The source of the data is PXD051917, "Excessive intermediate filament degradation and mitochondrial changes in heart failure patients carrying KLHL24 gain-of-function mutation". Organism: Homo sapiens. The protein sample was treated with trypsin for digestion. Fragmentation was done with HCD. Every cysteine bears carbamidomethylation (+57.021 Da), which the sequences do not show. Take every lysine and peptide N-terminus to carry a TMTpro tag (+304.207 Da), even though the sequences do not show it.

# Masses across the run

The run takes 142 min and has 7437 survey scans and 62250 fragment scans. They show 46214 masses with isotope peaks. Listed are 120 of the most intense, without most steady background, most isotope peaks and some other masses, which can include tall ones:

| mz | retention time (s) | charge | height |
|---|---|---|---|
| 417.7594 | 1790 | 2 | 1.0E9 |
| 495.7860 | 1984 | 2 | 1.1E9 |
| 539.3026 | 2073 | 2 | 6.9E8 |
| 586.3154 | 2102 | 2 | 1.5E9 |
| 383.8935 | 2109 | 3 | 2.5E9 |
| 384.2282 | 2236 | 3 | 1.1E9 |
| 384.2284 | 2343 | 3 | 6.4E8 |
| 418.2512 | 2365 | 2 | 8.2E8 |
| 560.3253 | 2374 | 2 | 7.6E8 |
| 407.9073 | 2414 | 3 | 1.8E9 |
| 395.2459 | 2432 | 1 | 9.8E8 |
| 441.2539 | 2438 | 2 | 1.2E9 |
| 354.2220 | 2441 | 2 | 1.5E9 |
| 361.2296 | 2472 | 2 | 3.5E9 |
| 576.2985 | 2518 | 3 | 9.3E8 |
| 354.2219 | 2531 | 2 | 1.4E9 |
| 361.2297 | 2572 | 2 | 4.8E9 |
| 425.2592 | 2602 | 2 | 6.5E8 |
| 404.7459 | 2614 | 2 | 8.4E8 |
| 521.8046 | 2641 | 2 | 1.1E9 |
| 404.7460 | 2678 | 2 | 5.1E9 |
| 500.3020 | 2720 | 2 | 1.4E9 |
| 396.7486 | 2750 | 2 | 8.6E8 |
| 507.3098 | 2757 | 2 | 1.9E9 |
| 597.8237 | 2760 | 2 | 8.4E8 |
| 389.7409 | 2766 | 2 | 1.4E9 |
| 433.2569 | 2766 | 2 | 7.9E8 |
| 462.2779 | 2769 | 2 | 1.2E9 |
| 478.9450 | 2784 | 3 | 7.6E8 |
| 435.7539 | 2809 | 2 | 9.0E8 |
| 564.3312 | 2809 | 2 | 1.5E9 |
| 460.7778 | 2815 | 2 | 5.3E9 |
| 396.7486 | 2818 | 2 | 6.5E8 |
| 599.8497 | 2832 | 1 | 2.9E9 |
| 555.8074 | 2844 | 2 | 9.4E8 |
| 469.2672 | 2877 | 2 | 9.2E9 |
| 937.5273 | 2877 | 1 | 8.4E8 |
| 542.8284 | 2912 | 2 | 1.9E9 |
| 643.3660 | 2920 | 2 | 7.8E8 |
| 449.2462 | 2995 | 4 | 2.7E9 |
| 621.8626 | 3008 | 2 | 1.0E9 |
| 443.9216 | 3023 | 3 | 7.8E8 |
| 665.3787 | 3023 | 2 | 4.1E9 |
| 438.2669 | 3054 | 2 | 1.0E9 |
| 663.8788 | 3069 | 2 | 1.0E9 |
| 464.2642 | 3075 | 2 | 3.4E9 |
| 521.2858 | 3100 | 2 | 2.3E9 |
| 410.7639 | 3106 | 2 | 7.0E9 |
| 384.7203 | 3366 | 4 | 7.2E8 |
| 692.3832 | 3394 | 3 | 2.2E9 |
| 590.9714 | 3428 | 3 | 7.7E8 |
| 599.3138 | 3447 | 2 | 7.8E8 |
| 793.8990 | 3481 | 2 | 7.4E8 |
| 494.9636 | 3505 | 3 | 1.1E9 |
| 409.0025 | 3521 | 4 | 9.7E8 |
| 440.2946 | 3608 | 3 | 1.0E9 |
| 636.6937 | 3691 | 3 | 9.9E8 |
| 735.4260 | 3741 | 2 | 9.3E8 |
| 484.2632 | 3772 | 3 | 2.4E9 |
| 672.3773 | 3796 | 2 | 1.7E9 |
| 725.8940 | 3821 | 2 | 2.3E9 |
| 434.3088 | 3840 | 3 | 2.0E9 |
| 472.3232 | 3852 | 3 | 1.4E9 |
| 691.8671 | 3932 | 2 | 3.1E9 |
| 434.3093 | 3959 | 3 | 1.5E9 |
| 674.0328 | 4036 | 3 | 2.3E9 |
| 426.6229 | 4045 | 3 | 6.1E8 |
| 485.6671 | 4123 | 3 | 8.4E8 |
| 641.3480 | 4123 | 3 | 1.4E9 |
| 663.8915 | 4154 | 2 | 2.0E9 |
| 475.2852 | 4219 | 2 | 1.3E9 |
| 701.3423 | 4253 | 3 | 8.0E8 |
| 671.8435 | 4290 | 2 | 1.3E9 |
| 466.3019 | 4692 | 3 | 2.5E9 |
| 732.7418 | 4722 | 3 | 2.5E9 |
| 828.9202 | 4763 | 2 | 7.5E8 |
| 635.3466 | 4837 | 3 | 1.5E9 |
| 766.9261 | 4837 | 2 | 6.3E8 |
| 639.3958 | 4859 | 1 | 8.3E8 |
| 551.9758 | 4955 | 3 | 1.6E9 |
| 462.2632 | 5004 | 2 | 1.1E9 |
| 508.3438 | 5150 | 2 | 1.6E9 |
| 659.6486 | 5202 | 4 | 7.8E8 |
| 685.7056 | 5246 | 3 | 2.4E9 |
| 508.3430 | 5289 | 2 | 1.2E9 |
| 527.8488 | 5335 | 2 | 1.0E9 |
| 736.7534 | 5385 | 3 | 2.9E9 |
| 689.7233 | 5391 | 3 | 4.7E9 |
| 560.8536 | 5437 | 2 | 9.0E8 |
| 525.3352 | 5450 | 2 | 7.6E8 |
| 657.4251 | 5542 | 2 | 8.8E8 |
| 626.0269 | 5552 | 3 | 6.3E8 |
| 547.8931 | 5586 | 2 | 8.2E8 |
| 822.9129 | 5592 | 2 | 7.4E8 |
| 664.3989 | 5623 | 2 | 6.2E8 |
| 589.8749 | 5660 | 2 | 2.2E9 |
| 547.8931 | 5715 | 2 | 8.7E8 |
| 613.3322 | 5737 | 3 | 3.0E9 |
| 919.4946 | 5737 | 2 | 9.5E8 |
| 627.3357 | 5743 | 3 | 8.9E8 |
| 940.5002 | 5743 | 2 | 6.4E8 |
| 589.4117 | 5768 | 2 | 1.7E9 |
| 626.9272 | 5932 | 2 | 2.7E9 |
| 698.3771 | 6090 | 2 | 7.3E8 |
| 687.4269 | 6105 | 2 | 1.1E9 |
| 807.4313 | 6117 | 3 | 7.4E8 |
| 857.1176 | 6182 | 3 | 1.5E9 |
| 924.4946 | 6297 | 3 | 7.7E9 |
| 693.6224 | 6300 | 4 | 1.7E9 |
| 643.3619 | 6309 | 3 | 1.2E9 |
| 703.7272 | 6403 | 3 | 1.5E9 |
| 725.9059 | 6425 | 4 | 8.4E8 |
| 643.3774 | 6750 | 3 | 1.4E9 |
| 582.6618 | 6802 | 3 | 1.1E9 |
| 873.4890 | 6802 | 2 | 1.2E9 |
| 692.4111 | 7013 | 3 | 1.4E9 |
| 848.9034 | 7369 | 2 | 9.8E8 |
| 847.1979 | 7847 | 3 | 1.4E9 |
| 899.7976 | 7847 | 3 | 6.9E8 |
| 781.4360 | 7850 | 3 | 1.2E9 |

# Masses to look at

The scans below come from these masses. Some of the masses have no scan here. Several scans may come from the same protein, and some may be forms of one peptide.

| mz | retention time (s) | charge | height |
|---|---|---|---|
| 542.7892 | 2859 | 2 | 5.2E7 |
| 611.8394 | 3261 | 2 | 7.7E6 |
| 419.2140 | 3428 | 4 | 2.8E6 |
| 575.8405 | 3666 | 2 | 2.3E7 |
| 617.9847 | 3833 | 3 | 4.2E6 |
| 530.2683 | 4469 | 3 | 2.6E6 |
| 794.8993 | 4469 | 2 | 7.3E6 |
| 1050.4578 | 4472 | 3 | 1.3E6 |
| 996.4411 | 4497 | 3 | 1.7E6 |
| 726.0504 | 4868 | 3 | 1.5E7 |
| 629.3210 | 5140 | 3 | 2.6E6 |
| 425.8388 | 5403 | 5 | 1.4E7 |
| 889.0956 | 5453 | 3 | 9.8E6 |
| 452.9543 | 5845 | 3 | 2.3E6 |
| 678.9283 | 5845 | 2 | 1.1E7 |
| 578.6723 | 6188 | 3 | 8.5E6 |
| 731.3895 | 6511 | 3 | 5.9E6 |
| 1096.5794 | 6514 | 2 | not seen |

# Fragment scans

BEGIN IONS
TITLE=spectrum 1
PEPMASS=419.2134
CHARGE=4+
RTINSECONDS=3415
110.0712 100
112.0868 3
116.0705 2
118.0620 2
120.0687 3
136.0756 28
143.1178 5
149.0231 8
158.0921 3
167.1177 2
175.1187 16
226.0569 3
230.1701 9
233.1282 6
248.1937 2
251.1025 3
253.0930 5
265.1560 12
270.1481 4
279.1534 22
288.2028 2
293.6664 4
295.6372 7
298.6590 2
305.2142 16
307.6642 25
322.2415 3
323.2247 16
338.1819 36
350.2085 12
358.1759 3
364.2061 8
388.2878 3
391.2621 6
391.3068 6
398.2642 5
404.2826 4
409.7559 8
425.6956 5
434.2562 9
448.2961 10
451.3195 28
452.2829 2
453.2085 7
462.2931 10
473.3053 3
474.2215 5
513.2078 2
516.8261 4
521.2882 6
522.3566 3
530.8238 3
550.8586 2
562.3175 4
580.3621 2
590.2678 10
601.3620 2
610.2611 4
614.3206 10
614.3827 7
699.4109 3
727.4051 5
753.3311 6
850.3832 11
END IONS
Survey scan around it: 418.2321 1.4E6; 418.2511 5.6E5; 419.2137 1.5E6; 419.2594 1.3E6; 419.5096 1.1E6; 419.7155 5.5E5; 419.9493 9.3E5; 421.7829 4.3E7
Identified fragments: 110.0712 (H immonium); 112.0868 (R-NH3 immonium); 136.0756 (Y immonium); 158.0921 (y1-NH3); 175.1187 (y1); 253.0930 (internal-HD); 270.1481 (b2-H2O^2); 279.1534 (b2^2); 295.6372 (y4^2); 298.6590 (b3-H2O^2); 305.2142 (intact tag); 307.6642 (b3^2); 338.1819 (y2); 358.1759 (internal-PPY); 364.2061 (b4^2); 425.6956 (y6^2); 453.2085 (y3); 474.2215 (y7^2); 513.2078 (internal-PYHD); 590.2678 (y4); 610.2611 (internal-PPYHD); 614.3206 (b3); 699.4109 (a4); 727.4051 (b4); 753.3311 (y5); 850.3832 (y6)
Likeliest peptide: DHGIPPYHDYR
Conf.: 0.99
Protein: Peroxidasin homolog (PXDN, Q92626)

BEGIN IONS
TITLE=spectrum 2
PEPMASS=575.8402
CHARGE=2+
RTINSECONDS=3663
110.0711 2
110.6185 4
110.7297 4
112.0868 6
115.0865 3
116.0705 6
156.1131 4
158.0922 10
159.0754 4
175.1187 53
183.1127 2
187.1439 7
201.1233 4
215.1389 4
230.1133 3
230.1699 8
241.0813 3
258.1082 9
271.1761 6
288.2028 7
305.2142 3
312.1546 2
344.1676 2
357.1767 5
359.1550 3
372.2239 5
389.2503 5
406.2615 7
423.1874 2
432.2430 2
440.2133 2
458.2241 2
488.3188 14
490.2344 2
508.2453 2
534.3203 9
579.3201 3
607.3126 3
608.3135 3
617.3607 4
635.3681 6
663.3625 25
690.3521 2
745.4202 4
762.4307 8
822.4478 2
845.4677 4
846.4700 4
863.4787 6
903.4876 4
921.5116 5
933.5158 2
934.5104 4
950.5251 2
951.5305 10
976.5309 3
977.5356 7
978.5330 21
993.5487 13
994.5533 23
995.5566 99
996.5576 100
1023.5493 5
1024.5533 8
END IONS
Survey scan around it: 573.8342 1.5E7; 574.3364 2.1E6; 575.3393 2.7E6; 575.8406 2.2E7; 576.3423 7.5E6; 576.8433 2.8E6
Identified fragments: 112.0868 (R-NH3 immonium); 158.0922 (y1-NH3); 175.1187 (y1); 271.1761 (y2-NH3); 288.2028 (y2); 305.2142 (intact tag); 357.1767 (internal-QEV); 372.2239 (y3-NH3); 389.2503 (y3); 406.2615 (b1); 458.2241 (internal-QEVT); 488.3188 (y4); 534.3203 (b2); 617.3607 (y5); 635.3681 (a3); 663.3625 (b3); 745.4202 (y6); 762.4307 (b4); 845.4677 (b5-H2O); 863.4787 (b5)
Likeliest peptide: TQEVTLR
Conf.: 0.99
Protein: Peroxidasin homolog (PXDN, Q92626)

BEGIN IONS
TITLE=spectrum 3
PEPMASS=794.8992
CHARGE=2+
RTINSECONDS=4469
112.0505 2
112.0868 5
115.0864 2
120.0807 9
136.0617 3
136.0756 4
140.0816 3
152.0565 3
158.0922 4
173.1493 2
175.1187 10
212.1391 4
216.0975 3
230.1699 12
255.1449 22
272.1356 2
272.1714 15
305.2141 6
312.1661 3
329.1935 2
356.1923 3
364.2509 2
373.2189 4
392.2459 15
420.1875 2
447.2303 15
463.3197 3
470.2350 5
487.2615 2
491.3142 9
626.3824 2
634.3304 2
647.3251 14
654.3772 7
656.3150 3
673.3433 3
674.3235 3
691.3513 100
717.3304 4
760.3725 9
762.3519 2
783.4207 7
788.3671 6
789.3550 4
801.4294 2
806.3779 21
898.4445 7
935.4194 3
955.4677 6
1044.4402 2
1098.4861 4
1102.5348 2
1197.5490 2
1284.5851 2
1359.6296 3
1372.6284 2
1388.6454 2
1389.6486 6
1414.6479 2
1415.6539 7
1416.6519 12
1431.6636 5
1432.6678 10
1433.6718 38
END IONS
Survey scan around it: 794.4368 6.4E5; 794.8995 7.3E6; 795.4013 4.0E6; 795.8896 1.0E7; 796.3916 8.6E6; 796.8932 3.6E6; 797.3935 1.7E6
Identified fragments: 112.0868 (R-NH3 immonium); 120.0807 (F immonium); 136.0756 (Y immonium); 158.0922 (y1-NH3); 175.1187 (y1); 216.0975 (internal-NT); 255.1449 (y2-NH3); 272.1714 (y2); 305.2141 (intact tag); 356.1923 (y3-NH3); 364.2509 (a1); 373.2189 (y3); 392.2459 (b1); 420.1875 (internal-GFNT); 463.3197 (a2); 470.2350 (y4-NH3); 487.2615 (y4); 491.3142 (b2); 626.3824 (a3); 634.3304 (y5); 654.3772 (b3); 673.3433 (y6-H2O); 674.3235 (y6-NH3); 691.3513 (y6); 783.4207 (b4); 788.3671 (y7-H2O); 789.3550 (y7-NH3); 806.3779 (y7); 898.4445 (b5); 935.4194 (y8); 955.4677 (b6); 1098.4861 (y9); 1102.5348 (b7); 1197.5490 (y10)
Likeliest peptide: SVYEN[+0.9840]GFNTPR
Conf.: 0.99
Protein: Peroxidasin homolog (PXDN, Q92626)

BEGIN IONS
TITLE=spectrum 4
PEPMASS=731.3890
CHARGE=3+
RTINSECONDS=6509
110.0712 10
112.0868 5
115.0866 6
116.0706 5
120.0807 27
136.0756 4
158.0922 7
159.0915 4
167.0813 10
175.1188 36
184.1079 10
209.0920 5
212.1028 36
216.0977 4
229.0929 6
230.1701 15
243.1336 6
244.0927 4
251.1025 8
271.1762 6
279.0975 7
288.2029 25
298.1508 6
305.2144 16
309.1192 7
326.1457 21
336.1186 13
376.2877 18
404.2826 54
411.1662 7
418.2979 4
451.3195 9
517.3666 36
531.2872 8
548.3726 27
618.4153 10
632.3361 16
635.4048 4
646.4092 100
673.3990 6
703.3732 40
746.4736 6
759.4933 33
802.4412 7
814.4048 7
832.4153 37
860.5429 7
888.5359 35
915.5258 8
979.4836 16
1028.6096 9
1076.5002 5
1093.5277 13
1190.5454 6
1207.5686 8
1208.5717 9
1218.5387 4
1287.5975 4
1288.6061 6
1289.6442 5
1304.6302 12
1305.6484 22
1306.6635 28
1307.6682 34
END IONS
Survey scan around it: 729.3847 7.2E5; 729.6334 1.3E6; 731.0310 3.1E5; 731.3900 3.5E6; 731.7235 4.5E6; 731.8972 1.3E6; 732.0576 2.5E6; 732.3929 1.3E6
Identified fragments: 112.0868 (R-NH3 immonium); 120.0807 (F immonium); 158.0922 (y1-NH3); 175.1188 (y1); 184.1079 (internal-PN-CO); 212.1028 (internal-PN); 216.0977 (internal-TN); 229.0929 (internal-NN); 243.1336 (internal-LE); 244.0927 (internal-NE); 271.1762 (y2-NH3); 288.2029 (y2); 305.2144 (intact tag); 326.1457 (internal-PNN); 376.2877 (a1); 404.2826 (b1); 517.3666 (b2); 531.2872 (y4); 618.4153 (a3); 632.3361 (y5); 646.4092 (b3); 703.3732 (y6); 759.4933 (b4); 814.4048 (y7-H2O); 832.4153 (y7); 860.5429 (a5); 888.5359 (b5); 979.4836 (y8); 1076.5002 (y9-NH3); 1093.5277 (y9); 1190.5454 (y10-NH3); 1207.5686 (y10); 1208.5717 (y10 13C); 1287.5975 (y11-NH3); 1288.6061 (y11-NH3 13C); 1304.6302 (y11)
Likeliest peptide: VLELEPNNFEATNELR
Conf.: 0.99
Protein: RNA polymerase II-associated protein 3 (RPAP3, Q9H6T3)

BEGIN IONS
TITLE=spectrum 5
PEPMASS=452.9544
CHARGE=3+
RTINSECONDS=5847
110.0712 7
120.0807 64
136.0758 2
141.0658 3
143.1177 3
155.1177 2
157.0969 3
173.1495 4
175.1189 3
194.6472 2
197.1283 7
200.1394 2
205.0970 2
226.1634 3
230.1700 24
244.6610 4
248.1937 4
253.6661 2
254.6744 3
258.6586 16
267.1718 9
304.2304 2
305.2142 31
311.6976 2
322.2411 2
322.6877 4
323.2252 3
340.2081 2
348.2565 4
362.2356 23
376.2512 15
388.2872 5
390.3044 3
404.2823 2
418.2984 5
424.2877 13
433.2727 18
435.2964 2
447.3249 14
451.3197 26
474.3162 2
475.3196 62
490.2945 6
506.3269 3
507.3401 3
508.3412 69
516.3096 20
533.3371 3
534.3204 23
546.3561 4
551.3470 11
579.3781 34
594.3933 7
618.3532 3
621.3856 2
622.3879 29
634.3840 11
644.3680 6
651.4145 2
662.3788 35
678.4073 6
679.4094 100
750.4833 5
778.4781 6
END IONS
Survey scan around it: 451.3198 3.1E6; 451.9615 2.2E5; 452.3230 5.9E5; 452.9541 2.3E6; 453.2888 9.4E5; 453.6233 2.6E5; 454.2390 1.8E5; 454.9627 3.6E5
Identified fragments: 120.0807 (F immonium); 157.0969 (internal-GV); 205.0970 (internal-FG); 226.1634 (y1^2); 254.6744 (y2^2); 305.2142 (intact tag); 362.2356 (b1); 447.3249 (a2); 451.3197 (y1); 475.3196 (b2); 508.3412 (y2); 579.3781 (y3); 594.3933 (a3); 622.3879 (b3); 651.4145 (a4); 679.4094 (b4); 750.4833 (a5); 778.4781 (b5)
Likeliest peptide: GLFGVAGK
Conf.: 0.99
Protein: Peroxidasin homolog (PXDN, Q92626)

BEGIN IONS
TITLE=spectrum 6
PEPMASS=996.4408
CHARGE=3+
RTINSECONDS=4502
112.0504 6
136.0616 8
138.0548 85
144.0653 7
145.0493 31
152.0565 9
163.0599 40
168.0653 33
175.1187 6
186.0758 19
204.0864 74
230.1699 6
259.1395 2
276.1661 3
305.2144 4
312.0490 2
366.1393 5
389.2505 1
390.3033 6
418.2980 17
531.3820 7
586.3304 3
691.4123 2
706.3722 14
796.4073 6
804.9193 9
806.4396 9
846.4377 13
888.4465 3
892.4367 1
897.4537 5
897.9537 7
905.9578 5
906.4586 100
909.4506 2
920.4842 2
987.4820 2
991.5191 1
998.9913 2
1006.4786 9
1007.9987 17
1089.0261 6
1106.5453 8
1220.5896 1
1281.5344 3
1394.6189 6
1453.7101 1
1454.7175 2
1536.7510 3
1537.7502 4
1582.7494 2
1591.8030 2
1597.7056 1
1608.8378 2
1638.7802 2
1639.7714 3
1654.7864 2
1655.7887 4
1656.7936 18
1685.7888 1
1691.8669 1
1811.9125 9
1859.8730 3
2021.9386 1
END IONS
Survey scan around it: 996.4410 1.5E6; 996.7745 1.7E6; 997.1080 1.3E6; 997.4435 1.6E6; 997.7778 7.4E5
Identified fragments: 138.0548 (oxonium HexNAc fragment); 144.0653 (oxonium HexNAc fragment); 168.0653 (oxonium HexNAc-2H2O); 175.1187 (y1); 186.0758 (oxonium HexNAc-H2O); 204.0864 (oxonium HexNAc); 259.1395 (y2-NH3); 276.1661 (y2); 305.2144 (intact tag); 366.1393 (oxonium HexHexNAc); 389.2505 (y3); 390.3033 (a1); 418.2980 (b1); 531.3820 (b2); 691.4123 (b3); 804.9193 (Y0^2); 806.4396 (b4); 906.4586 (Y1^2); 920.4842 (b5); 991.5191 (b6); 1007.9987 (Y2^2); 1089.0261 (Y3^2); 1106.5453 (b7); 1220.5896 (b8); 1608.8378 (Y0); 1811.9125 (Y1)
Likeliest peptide: ILCDNADN[+1378.4757]ITR
Conf.: 0.90
Protein: Peroxidasin homolog (PXDN, Q92626)

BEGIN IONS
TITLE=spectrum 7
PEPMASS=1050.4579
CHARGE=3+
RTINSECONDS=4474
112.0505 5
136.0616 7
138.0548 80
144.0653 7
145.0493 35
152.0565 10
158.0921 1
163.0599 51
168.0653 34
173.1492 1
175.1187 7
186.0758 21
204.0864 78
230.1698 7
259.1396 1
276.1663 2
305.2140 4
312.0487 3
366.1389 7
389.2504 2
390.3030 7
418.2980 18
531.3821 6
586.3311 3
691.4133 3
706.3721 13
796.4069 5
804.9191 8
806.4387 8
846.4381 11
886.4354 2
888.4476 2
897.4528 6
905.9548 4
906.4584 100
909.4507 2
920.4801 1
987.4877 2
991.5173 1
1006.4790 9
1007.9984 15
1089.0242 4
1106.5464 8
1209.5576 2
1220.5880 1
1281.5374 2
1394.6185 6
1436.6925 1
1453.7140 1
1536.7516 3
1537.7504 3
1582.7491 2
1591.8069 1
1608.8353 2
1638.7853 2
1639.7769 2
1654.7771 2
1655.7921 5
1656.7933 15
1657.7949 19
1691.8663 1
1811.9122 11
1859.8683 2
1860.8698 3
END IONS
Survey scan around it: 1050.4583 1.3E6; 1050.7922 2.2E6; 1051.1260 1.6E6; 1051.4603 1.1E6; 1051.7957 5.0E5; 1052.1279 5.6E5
Identified fragments: 138.0548 (oxonium HexNAc fragment); 144.0653 (oxonium HexNAc fragment); 158.0921 (y1-NH3); 168.0653 (oxonium HexNAc-2H2O); 175.1187 (y1); 186.0758 (oxonium HexNAc-H2O); 204.0864 (oxonium HexNAc); 259.1396 (y2-NH3); 276.1663 (y2); 305.2140 (intact tag); 366.1389 (oxonium HexHexNAc); 389.2504 (y3); 390.3030 (a1); 418.2980 (b1); 531.3821 (b2); 691.4133 (b3); 804.9191 (Y0^2); 806.4387 (b4); 906.4584 (Y1^2); 920.4801 (b5); 991.5173 (b6); 1007.9984 (Y2^2); 1089.0242 (Y3^2); 1106.5464 (b7); 1220.5880 (b8); 1608.8353 (Y0); 1811.9122 (Y1)
Likeliest peptide: ILCDNADN[+1540.5285]ITR
Conf.: 0.90
Protein: Peroxidasin homolog (PXDN, Q92626)

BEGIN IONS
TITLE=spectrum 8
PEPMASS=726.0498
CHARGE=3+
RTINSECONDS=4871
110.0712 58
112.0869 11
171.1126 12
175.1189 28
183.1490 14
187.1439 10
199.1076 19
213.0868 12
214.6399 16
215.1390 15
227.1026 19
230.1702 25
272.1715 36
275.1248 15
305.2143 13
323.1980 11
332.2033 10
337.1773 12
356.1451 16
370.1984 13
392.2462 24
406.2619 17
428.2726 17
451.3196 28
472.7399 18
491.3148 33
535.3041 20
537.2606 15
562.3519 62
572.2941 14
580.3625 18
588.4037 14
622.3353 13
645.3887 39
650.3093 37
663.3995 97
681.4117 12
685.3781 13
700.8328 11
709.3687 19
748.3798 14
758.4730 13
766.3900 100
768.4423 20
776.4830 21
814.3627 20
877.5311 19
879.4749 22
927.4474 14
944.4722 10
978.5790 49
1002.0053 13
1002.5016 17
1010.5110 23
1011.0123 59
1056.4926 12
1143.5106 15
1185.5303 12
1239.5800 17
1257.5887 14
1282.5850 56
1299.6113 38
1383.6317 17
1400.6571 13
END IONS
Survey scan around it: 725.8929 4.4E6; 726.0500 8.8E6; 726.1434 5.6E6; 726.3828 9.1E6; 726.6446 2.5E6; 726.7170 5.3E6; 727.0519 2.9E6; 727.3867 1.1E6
Identified fragments: 112.0869 (R-NH3 immonium); 171.1126 (internal-VA); 175.1189 (y1); 187.1439 (internal-TI-CO); 199.1076 (internal-TP); 214.6399 (y3^2); 215.1390 (internal-TI); 227.1026 (internal-PE); 272.1715 (y2); 305.2143 (intact tag); 356.1451 (internal-PEE); 392.2462 (b1); 428.2726 (y3); 472.7399 (y7^2); 491.3148 (b2); 537.2606 (y8^2); 562.3519 (b3); 645.3887 (b4-H2O); 650.3093 (y10^2); 663.3995 (b4); 700.8328 (y11^2); 758.4730 (b5-H2O); 776.4830 (b5); 814.3627 (y6-NH3); 877.5311 (b6); 927.4474 (y7-NH3); 944.4722 (y7); 1056.4926 (y8-NH3); 1185.5303 (y9-NH3); 1282.5850 (y10-NH3); 1299.6113 (y10); 1383.6317 (y11-NH3); 1400.6571 (y11)
Likeliest peptide: SVATITPEELNCERPR
Conf.: 0.99
Protein: Peroxidasin homolog (PXDN, Q92626)

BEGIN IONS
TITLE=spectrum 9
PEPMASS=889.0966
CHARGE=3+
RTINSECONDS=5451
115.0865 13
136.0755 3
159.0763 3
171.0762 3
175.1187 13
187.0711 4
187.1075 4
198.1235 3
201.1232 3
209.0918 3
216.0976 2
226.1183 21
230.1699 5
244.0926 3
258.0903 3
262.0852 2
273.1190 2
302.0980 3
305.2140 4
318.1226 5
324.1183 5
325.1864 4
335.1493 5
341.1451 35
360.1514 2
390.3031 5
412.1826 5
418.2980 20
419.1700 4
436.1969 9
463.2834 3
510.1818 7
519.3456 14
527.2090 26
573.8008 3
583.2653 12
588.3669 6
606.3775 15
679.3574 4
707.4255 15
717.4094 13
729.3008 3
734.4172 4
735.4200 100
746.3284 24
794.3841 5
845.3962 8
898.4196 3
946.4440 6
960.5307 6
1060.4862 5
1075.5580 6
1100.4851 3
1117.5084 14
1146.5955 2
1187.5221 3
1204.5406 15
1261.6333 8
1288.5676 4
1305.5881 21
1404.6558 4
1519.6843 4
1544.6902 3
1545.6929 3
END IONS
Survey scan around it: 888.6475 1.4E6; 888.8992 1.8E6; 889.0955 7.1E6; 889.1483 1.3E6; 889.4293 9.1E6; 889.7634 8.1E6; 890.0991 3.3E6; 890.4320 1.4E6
Identified fragments: 136.0755 (Y immonium); 159.0763 (internal-DA-CO); 175.1187 (y1); 187.0711 (internal-DA); 198.1235 (internal-PQ-CO); 201.1232 (internal-VT); 216.0976 (internal-NT); 226.1183 (internal-PQ); 244.0926 (internal-QD); 262.0852 (internal-TC); 273.1190 (internal-GNT); 302.0980 (internal-DAD); 305.2140 (intact tag); 318.1226 (y2-NH3); 335.1493 (y2); 341.1451 (internal-PQD); 360.1514 (internal-TSGN); 390.3031 (a1); 412.1826 (internal-PQDA); 418.2980 (b1); 419.1700 (y3-NH3); 436.1969 (y3); 519.3456 (b2); 527.2090 (internal-PQDAD); 583.2653 (y4); 588.3669 (b3-H2O); 606.3775 (b3); 707.4255 (a4); 717.4094 (b4-H2O); 729.3008 (y5-NH3); 735.4200 (b4); 746.3284 (y5); 845.3962 (y6); 946.4440 (y7); 960.5307 (b6); 1060.4862 (y8); 1075.5580 (b7); 1100.4851 (y9-NH3); 1117.5084 (y9); 1146.5955 (b8); 1187.5221 (y10-NH3); 1204.5406 (y10); 1261.6333 (b9); 1288.5676 (y11-NH3); 1305.5881 (y11); 1404.6558 (y12); 1519.6843 (y13)
Likeliest peptide: ITSEPQDADVTSGNTVYFTCR
Conf.: 0.99
Protein: Peroxidasin homolog (PXDN, Q92626)

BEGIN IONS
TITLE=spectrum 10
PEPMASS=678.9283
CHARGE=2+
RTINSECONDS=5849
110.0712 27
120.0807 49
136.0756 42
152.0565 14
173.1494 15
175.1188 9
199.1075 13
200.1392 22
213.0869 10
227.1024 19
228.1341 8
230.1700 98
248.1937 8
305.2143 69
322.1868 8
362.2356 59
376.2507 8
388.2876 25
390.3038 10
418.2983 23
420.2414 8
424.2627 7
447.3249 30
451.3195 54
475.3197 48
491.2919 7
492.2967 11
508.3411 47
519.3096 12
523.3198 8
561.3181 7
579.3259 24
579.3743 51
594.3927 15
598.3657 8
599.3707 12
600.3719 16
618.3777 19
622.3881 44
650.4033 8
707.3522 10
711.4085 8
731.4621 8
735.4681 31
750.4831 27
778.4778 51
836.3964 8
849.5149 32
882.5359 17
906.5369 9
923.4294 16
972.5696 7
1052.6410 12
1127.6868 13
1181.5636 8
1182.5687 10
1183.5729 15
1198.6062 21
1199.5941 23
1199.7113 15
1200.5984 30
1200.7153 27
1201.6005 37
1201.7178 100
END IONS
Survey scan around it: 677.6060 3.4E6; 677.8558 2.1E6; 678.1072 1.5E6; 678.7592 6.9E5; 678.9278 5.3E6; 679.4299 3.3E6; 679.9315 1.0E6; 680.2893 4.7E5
Same neutral mass as scan 5, at another charge and at about the same time. Shared peaks include that scan's b1, b2, b3, b5, y1, y2 and y3.
Identified fragments: 120.0807 (F immonium); 228.1341 (internal-GVA); 305.2143 (intact tag); 362.2356 (b1); 447.3249 (a2); 451.3195 (y1); 475.3197 (b2); 508.3411 (y2); 579.3743 (y3); 594.3927 (a3); 622.3881 (b3); 735.4681 (y5); 750.4831 (a5); 778.4778 (b5); 849.5149 (b6); 882.5359 (y6); 906.5369 (b7)
Likeliest peptide: GLFGVAGK
Conf.: 0.99
Protein: Peroxidasin homolog (PXDN, Q92626)

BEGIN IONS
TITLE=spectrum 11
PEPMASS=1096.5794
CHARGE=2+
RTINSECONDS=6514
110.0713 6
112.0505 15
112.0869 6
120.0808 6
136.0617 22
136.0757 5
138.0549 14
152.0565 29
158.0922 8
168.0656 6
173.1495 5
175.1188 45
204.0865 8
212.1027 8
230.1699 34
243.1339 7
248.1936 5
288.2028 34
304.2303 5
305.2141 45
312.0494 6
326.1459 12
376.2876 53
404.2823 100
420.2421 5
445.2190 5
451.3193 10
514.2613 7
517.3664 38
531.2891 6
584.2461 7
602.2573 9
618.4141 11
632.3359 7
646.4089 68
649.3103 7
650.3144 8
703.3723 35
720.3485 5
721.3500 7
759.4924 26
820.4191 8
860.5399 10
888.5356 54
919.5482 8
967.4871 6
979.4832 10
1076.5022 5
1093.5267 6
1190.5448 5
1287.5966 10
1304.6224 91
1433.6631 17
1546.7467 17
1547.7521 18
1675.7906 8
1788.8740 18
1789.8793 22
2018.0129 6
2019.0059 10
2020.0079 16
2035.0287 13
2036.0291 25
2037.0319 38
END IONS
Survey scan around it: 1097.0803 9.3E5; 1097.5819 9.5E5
Same neutral mass as scan 4, at another charge and at about the same time. The peaks in common include scan 4's y1, y2, y4, y5, y6, y8, y9 and y11.
Identified fragments: 112.0869 (R-NH3 immonium); 120.0808 (F immonium); 158.0922 (y1-NH3); 175.1188 (y1); 212.1027 (internal-PN); 243.1339 (internal-LE); 288.2028 (y2); 305.2141 (intact tag); 326.1459 (internal-PNN); 376.2876 (a1); 404.2823 (b1); 514.2613 (y4-NH3); 517.3664 (b2); 531.2891 (y4); 602.2573 (internal-PNNFE); 618.4141 (a3); 632.3359 (y5); 646.4089 (b3); 703.3723 (y6); 759.4924 (b4); 860.5399 (a5); 888.5356 (b5); 979.4832 (y8); 1076.5022 (y9-NH3); 1093.5267 (y9); 1190.5448 (y10-NH3); 1287.5966 (y11-NH3); 1304.6224 (y11); 1433.6631 (y12); 1546.7467 (y13); 1547.7521 (y13 13C); 1675.7906 (y14); 1788.8740 (y15); 1789.8793 (y15 13C)
Likeliest peptide: VLELEPNNFEATNELR
Conf.: 0.99
Protein: RNA polymerase II-associated protein 3 (RPAP3, Q9H6T3)

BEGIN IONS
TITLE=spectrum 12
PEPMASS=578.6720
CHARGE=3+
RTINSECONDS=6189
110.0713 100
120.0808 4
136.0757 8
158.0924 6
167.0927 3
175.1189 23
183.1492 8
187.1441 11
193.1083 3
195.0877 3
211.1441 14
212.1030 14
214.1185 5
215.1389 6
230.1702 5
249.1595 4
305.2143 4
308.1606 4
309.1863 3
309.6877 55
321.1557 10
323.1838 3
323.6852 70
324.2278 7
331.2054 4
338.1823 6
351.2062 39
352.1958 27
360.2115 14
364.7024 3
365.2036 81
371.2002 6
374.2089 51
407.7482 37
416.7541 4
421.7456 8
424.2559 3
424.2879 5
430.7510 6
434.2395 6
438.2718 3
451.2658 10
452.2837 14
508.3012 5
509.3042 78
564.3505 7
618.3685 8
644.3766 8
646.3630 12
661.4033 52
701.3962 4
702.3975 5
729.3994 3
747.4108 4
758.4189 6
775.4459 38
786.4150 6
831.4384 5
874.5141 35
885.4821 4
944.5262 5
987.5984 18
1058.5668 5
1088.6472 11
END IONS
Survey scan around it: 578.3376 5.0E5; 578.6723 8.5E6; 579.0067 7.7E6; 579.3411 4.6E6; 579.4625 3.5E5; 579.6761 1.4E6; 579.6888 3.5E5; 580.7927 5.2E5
Identified fragments: 110.0713 (H immonium); 120.0808 (F immonium); 136.0757 (Y immonium); 158.0924 (y1-NH3); 167.0927 (internal-GH-CO); 175.1189 (y1); 183.1492 (internal-PL-CO); 187.1441 (internal-TL-CO); 195.0877 (internal-GH); 211.1441 (internal-PL); 212.1030 (internal-NP); 214.1185 (internal-VN); 215.1389 (internal-TL); 305.2143 (intact tag); 321.1557 (y2-NH3); 323.6852 (b3^2); 324.2278 (internal-PLL); 331.2054 (y5^2); 338.1823 (y2); 352.1958 (internal-HTL); 365.2036 (b4-H2O^2); 374.2089 (b4^2); 421.7456 (b5-H2O^2); 424.2559 (internal-LVNP); 424.2879 (a1); 430.7510 (b5^2); 434.2395 (y3-NH3); 438.2718 (internal-NPLL); 451.2658 (y3); 452.2837 (b1); 509.3042 (b2); 564.3505 (y4); 618.3685 (a3); 644.3766 (y5-NH3); 646.3630 (b3); 661.4033 (y5); 729.3994 (b4-H2O); 747.4108 (b4); 758.4189 (y6-NH3); 775.4459 (y6); 874.5141 (y7); 987.5984 (y8); 1088.6472 (y9)
Likeliest peptide: FGHTLVNPLLYR
Conf.: 0.99
Protein: Peroxidasin homolog (PXDN, Q92626)

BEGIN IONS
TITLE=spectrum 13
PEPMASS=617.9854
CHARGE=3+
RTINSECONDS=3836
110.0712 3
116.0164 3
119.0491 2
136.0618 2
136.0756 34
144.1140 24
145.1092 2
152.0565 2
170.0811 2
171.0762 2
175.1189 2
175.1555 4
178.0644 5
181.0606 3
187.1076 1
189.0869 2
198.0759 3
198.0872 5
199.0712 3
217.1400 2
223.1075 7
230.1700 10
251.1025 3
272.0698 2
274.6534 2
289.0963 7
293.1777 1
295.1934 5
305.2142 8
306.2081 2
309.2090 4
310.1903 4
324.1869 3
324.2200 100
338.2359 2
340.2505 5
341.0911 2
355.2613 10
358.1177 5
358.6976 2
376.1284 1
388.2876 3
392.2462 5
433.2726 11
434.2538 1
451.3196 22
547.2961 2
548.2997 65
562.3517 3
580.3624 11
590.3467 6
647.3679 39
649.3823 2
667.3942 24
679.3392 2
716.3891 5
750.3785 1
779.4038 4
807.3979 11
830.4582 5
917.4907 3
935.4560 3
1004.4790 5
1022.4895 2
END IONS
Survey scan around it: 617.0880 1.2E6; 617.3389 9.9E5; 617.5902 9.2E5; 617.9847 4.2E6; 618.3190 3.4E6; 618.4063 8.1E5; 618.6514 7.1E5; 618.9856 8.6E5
Identified fragments: 136.0756 (Y immonium); 223.1075 (internal-SY-CO); 251.1025 (internal-SY); 289.0963 (internal-CQ); 305.2142 (intact tag); 358.1177 (internal-CQS-H2O); 376.1284 (internal-CQS); 433.2726 (b1); 451.3196 (y1); 548.2997 (b2); 562.3517 (y2-H2O); 580.3624 (y2); 647.3679 (b3); 649.3823 (y3-H2O); 667.3942 (y3); 779.4038 (a4); 807.3979 (b4); 830.4582 (y4); 917.4907 (y5); 935.4560 (b5); 1004.4790 (b6-H2O); 1022.4895 (b6)
Likeliest peptide: QDVCQSYSEK
Conf.: 0.99
Protein: RNA polymerase II-associated protein 3 (RPAP3, Q9H6T3)

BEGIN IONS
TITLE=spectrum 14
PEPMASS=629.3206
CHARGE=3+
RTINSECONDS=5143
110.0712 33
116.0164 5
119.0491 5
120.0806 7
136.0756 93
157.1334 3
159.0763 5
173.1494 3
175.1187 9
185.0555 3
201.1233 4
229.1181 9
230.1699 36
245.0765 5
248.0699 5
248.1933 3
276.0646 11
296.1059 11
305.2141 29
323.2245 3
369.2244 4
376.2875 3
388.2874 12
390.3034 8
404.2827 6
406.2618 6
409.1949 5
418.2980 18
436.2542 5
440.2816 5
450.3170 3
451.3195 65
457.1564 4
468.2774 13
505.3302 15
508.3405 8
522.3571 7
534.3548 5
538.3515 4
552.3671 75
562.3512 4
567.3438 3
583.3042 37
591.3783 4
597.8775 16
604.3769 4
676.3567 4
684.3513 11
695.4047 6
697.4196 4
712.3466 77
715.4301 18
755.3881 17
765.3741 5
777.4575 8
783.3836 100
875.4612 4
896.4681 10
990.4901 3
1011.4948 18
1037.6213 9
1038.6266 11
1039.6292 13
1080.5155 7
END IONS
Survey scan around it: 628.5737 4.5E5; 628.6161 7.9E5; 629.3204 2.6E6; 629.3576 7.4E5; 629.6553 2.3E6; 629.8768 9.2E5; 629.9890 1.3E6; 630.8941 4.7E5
Identified fragments: 136.0756 (Y immonium); 201.1233 (internal-ID-CO); 229.1181 (internal-ID); 245.0765 (internal-DE); 248.0699 (internal-DC-CO); 276.0646 (internal-DC); 305.2141 (intact tag); 440.2816 (a1); 451.3195 (y1); 468.2774 (b1); 534.3548 (y2-H2O); 552.3671 (y2); 583.3042 (b2); 684.3513 (a3); 697.4196 (y3-H2O); 712.3466 (b3); 715.4301 (y3); 755.3881 (a4); 765.3741 (b4-H2O); 783.3836 (b4); 875.4612 (y4); 896.4681 (b5); 990.4901 (y5); 1011.4948 (b6)
Likeliest peptide: YDEAIDCYTK
Conf.: 0.99
Protein: RNA polymerase II-associated protein 3 (RPAP3, Q9H6T3)

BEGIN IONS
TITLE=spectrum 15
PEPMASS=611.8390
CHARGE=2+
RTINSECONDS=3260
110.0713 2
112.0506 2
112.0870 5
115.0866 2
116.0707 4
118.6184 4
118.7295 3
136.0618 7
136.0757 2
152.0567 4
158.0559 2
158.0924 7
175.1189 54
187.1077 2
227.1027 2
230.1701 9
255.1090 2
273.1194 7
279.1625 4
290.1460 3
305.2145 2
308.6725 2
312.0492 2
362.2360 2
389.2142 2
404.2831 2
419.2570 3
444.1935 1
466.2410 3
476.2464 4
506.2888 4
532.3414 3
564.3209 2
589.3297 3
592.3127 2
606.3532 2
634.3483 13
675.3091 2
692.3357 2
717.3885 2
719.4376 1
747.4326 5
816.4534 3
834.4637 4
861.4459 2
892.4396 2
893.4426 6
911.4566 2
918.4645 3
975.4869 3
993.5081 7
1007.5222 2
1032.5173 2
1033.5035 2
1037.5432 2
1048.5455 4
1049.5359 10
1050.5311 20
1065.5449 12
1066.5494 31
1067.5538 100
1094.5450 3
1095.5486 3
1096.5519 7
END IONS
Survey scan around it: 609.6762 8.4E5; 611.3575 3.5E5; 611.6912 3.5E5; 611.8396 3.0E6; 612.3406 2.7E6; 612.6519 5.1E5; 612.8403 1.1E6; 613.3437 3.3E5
Identified fragments: 112.0870 (R-NH3 immonium); 158.0924 (y1-NH3); 175.1189 (y1); 273.1194 (y2-NH3); 290.1460 (y2); 305.2145 (intact tag); 362.2360 (b1); 389.2142 (y3); 419.2570 (b2); 476.2464 (y4); 506.2888 (b3); 589.3297 (y5); 606.3532 (a4); 634.3483 (b4); 717.3885 (y6); 719.4376 (a5); 747.4326 (b5); 816.4534 (b6-H2O); 834.4637 (b6); 861.4459 (y8)
Likeliest peptide: GGSQLSVDR
Conf.: 0.99
Protein: Peroxidasin homolog (PXDN, Q92626)

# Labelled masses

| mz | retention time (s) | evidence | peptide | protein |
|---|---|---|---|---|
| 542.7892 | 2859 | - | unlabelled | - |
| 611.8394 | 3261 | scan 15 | GGSQLSVDR | PXDN |
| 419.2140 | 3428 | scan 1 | DHGIPPYHDYR | PXDN |
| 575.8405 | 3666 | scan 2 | TQEVTLR | PXDN |
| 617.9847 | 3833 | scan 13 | QDVCQSYSEK | RPAP3 |
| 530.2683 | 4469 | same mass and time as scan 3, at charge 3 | SVYEN[+0.9840]GFNTPR | PXDN |
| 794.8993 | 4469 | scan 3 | SVYEN[+0.9840]GFNTPR | PXDN |
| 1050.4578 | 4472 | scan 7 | ILCDNADN[+1540.5285]ITR | PXDN |
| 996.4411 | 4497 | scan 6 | ILCDNADN[+1378.4757]ITR | PXDN |
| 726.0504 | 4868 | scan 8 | SVATITPEELNCERPR | PXDN |
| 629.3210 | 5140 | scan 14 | YDEAIDCYTK | RPAP3 |
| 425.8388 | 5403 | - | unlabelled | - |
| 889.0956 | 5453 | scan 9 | ITSEPQDADVTSGNTVYFTCR | PXDN |
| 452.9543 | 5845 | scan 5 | GLFGVAGK | PXDN |
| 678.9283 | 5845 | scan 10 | GLFGVAGK | PXDN |
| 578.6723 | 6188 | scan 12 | FGHTLVNPLLYR | PXDN |
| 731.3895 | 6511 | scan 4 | VLELEPNNFEATNELR | RPAP3 |
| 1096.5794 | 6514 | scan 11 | VLELEPNNFEATNELR | RPAP3 |

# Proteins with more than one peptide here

- Scans 1, 2, 3, 5, 6, 7, 8, 9, 10, 12 and 15: 9 peptides of Peroxidasin homolog (PXDN, Q92626). These scans cover residues 232-268, 328-334, 469-477, 769-779, 1072-1083, 1120-1127, 1164-1174 and 1273-1283 of its 1479 residues.
- Scans 4, 11, 13 and 14: 3 peptides of RNA polymerase II-associated protein 3 (RPAP3, Q9H6T3). These scans cover residues 149-158, 227-242 and 516-525 of its 665 residues.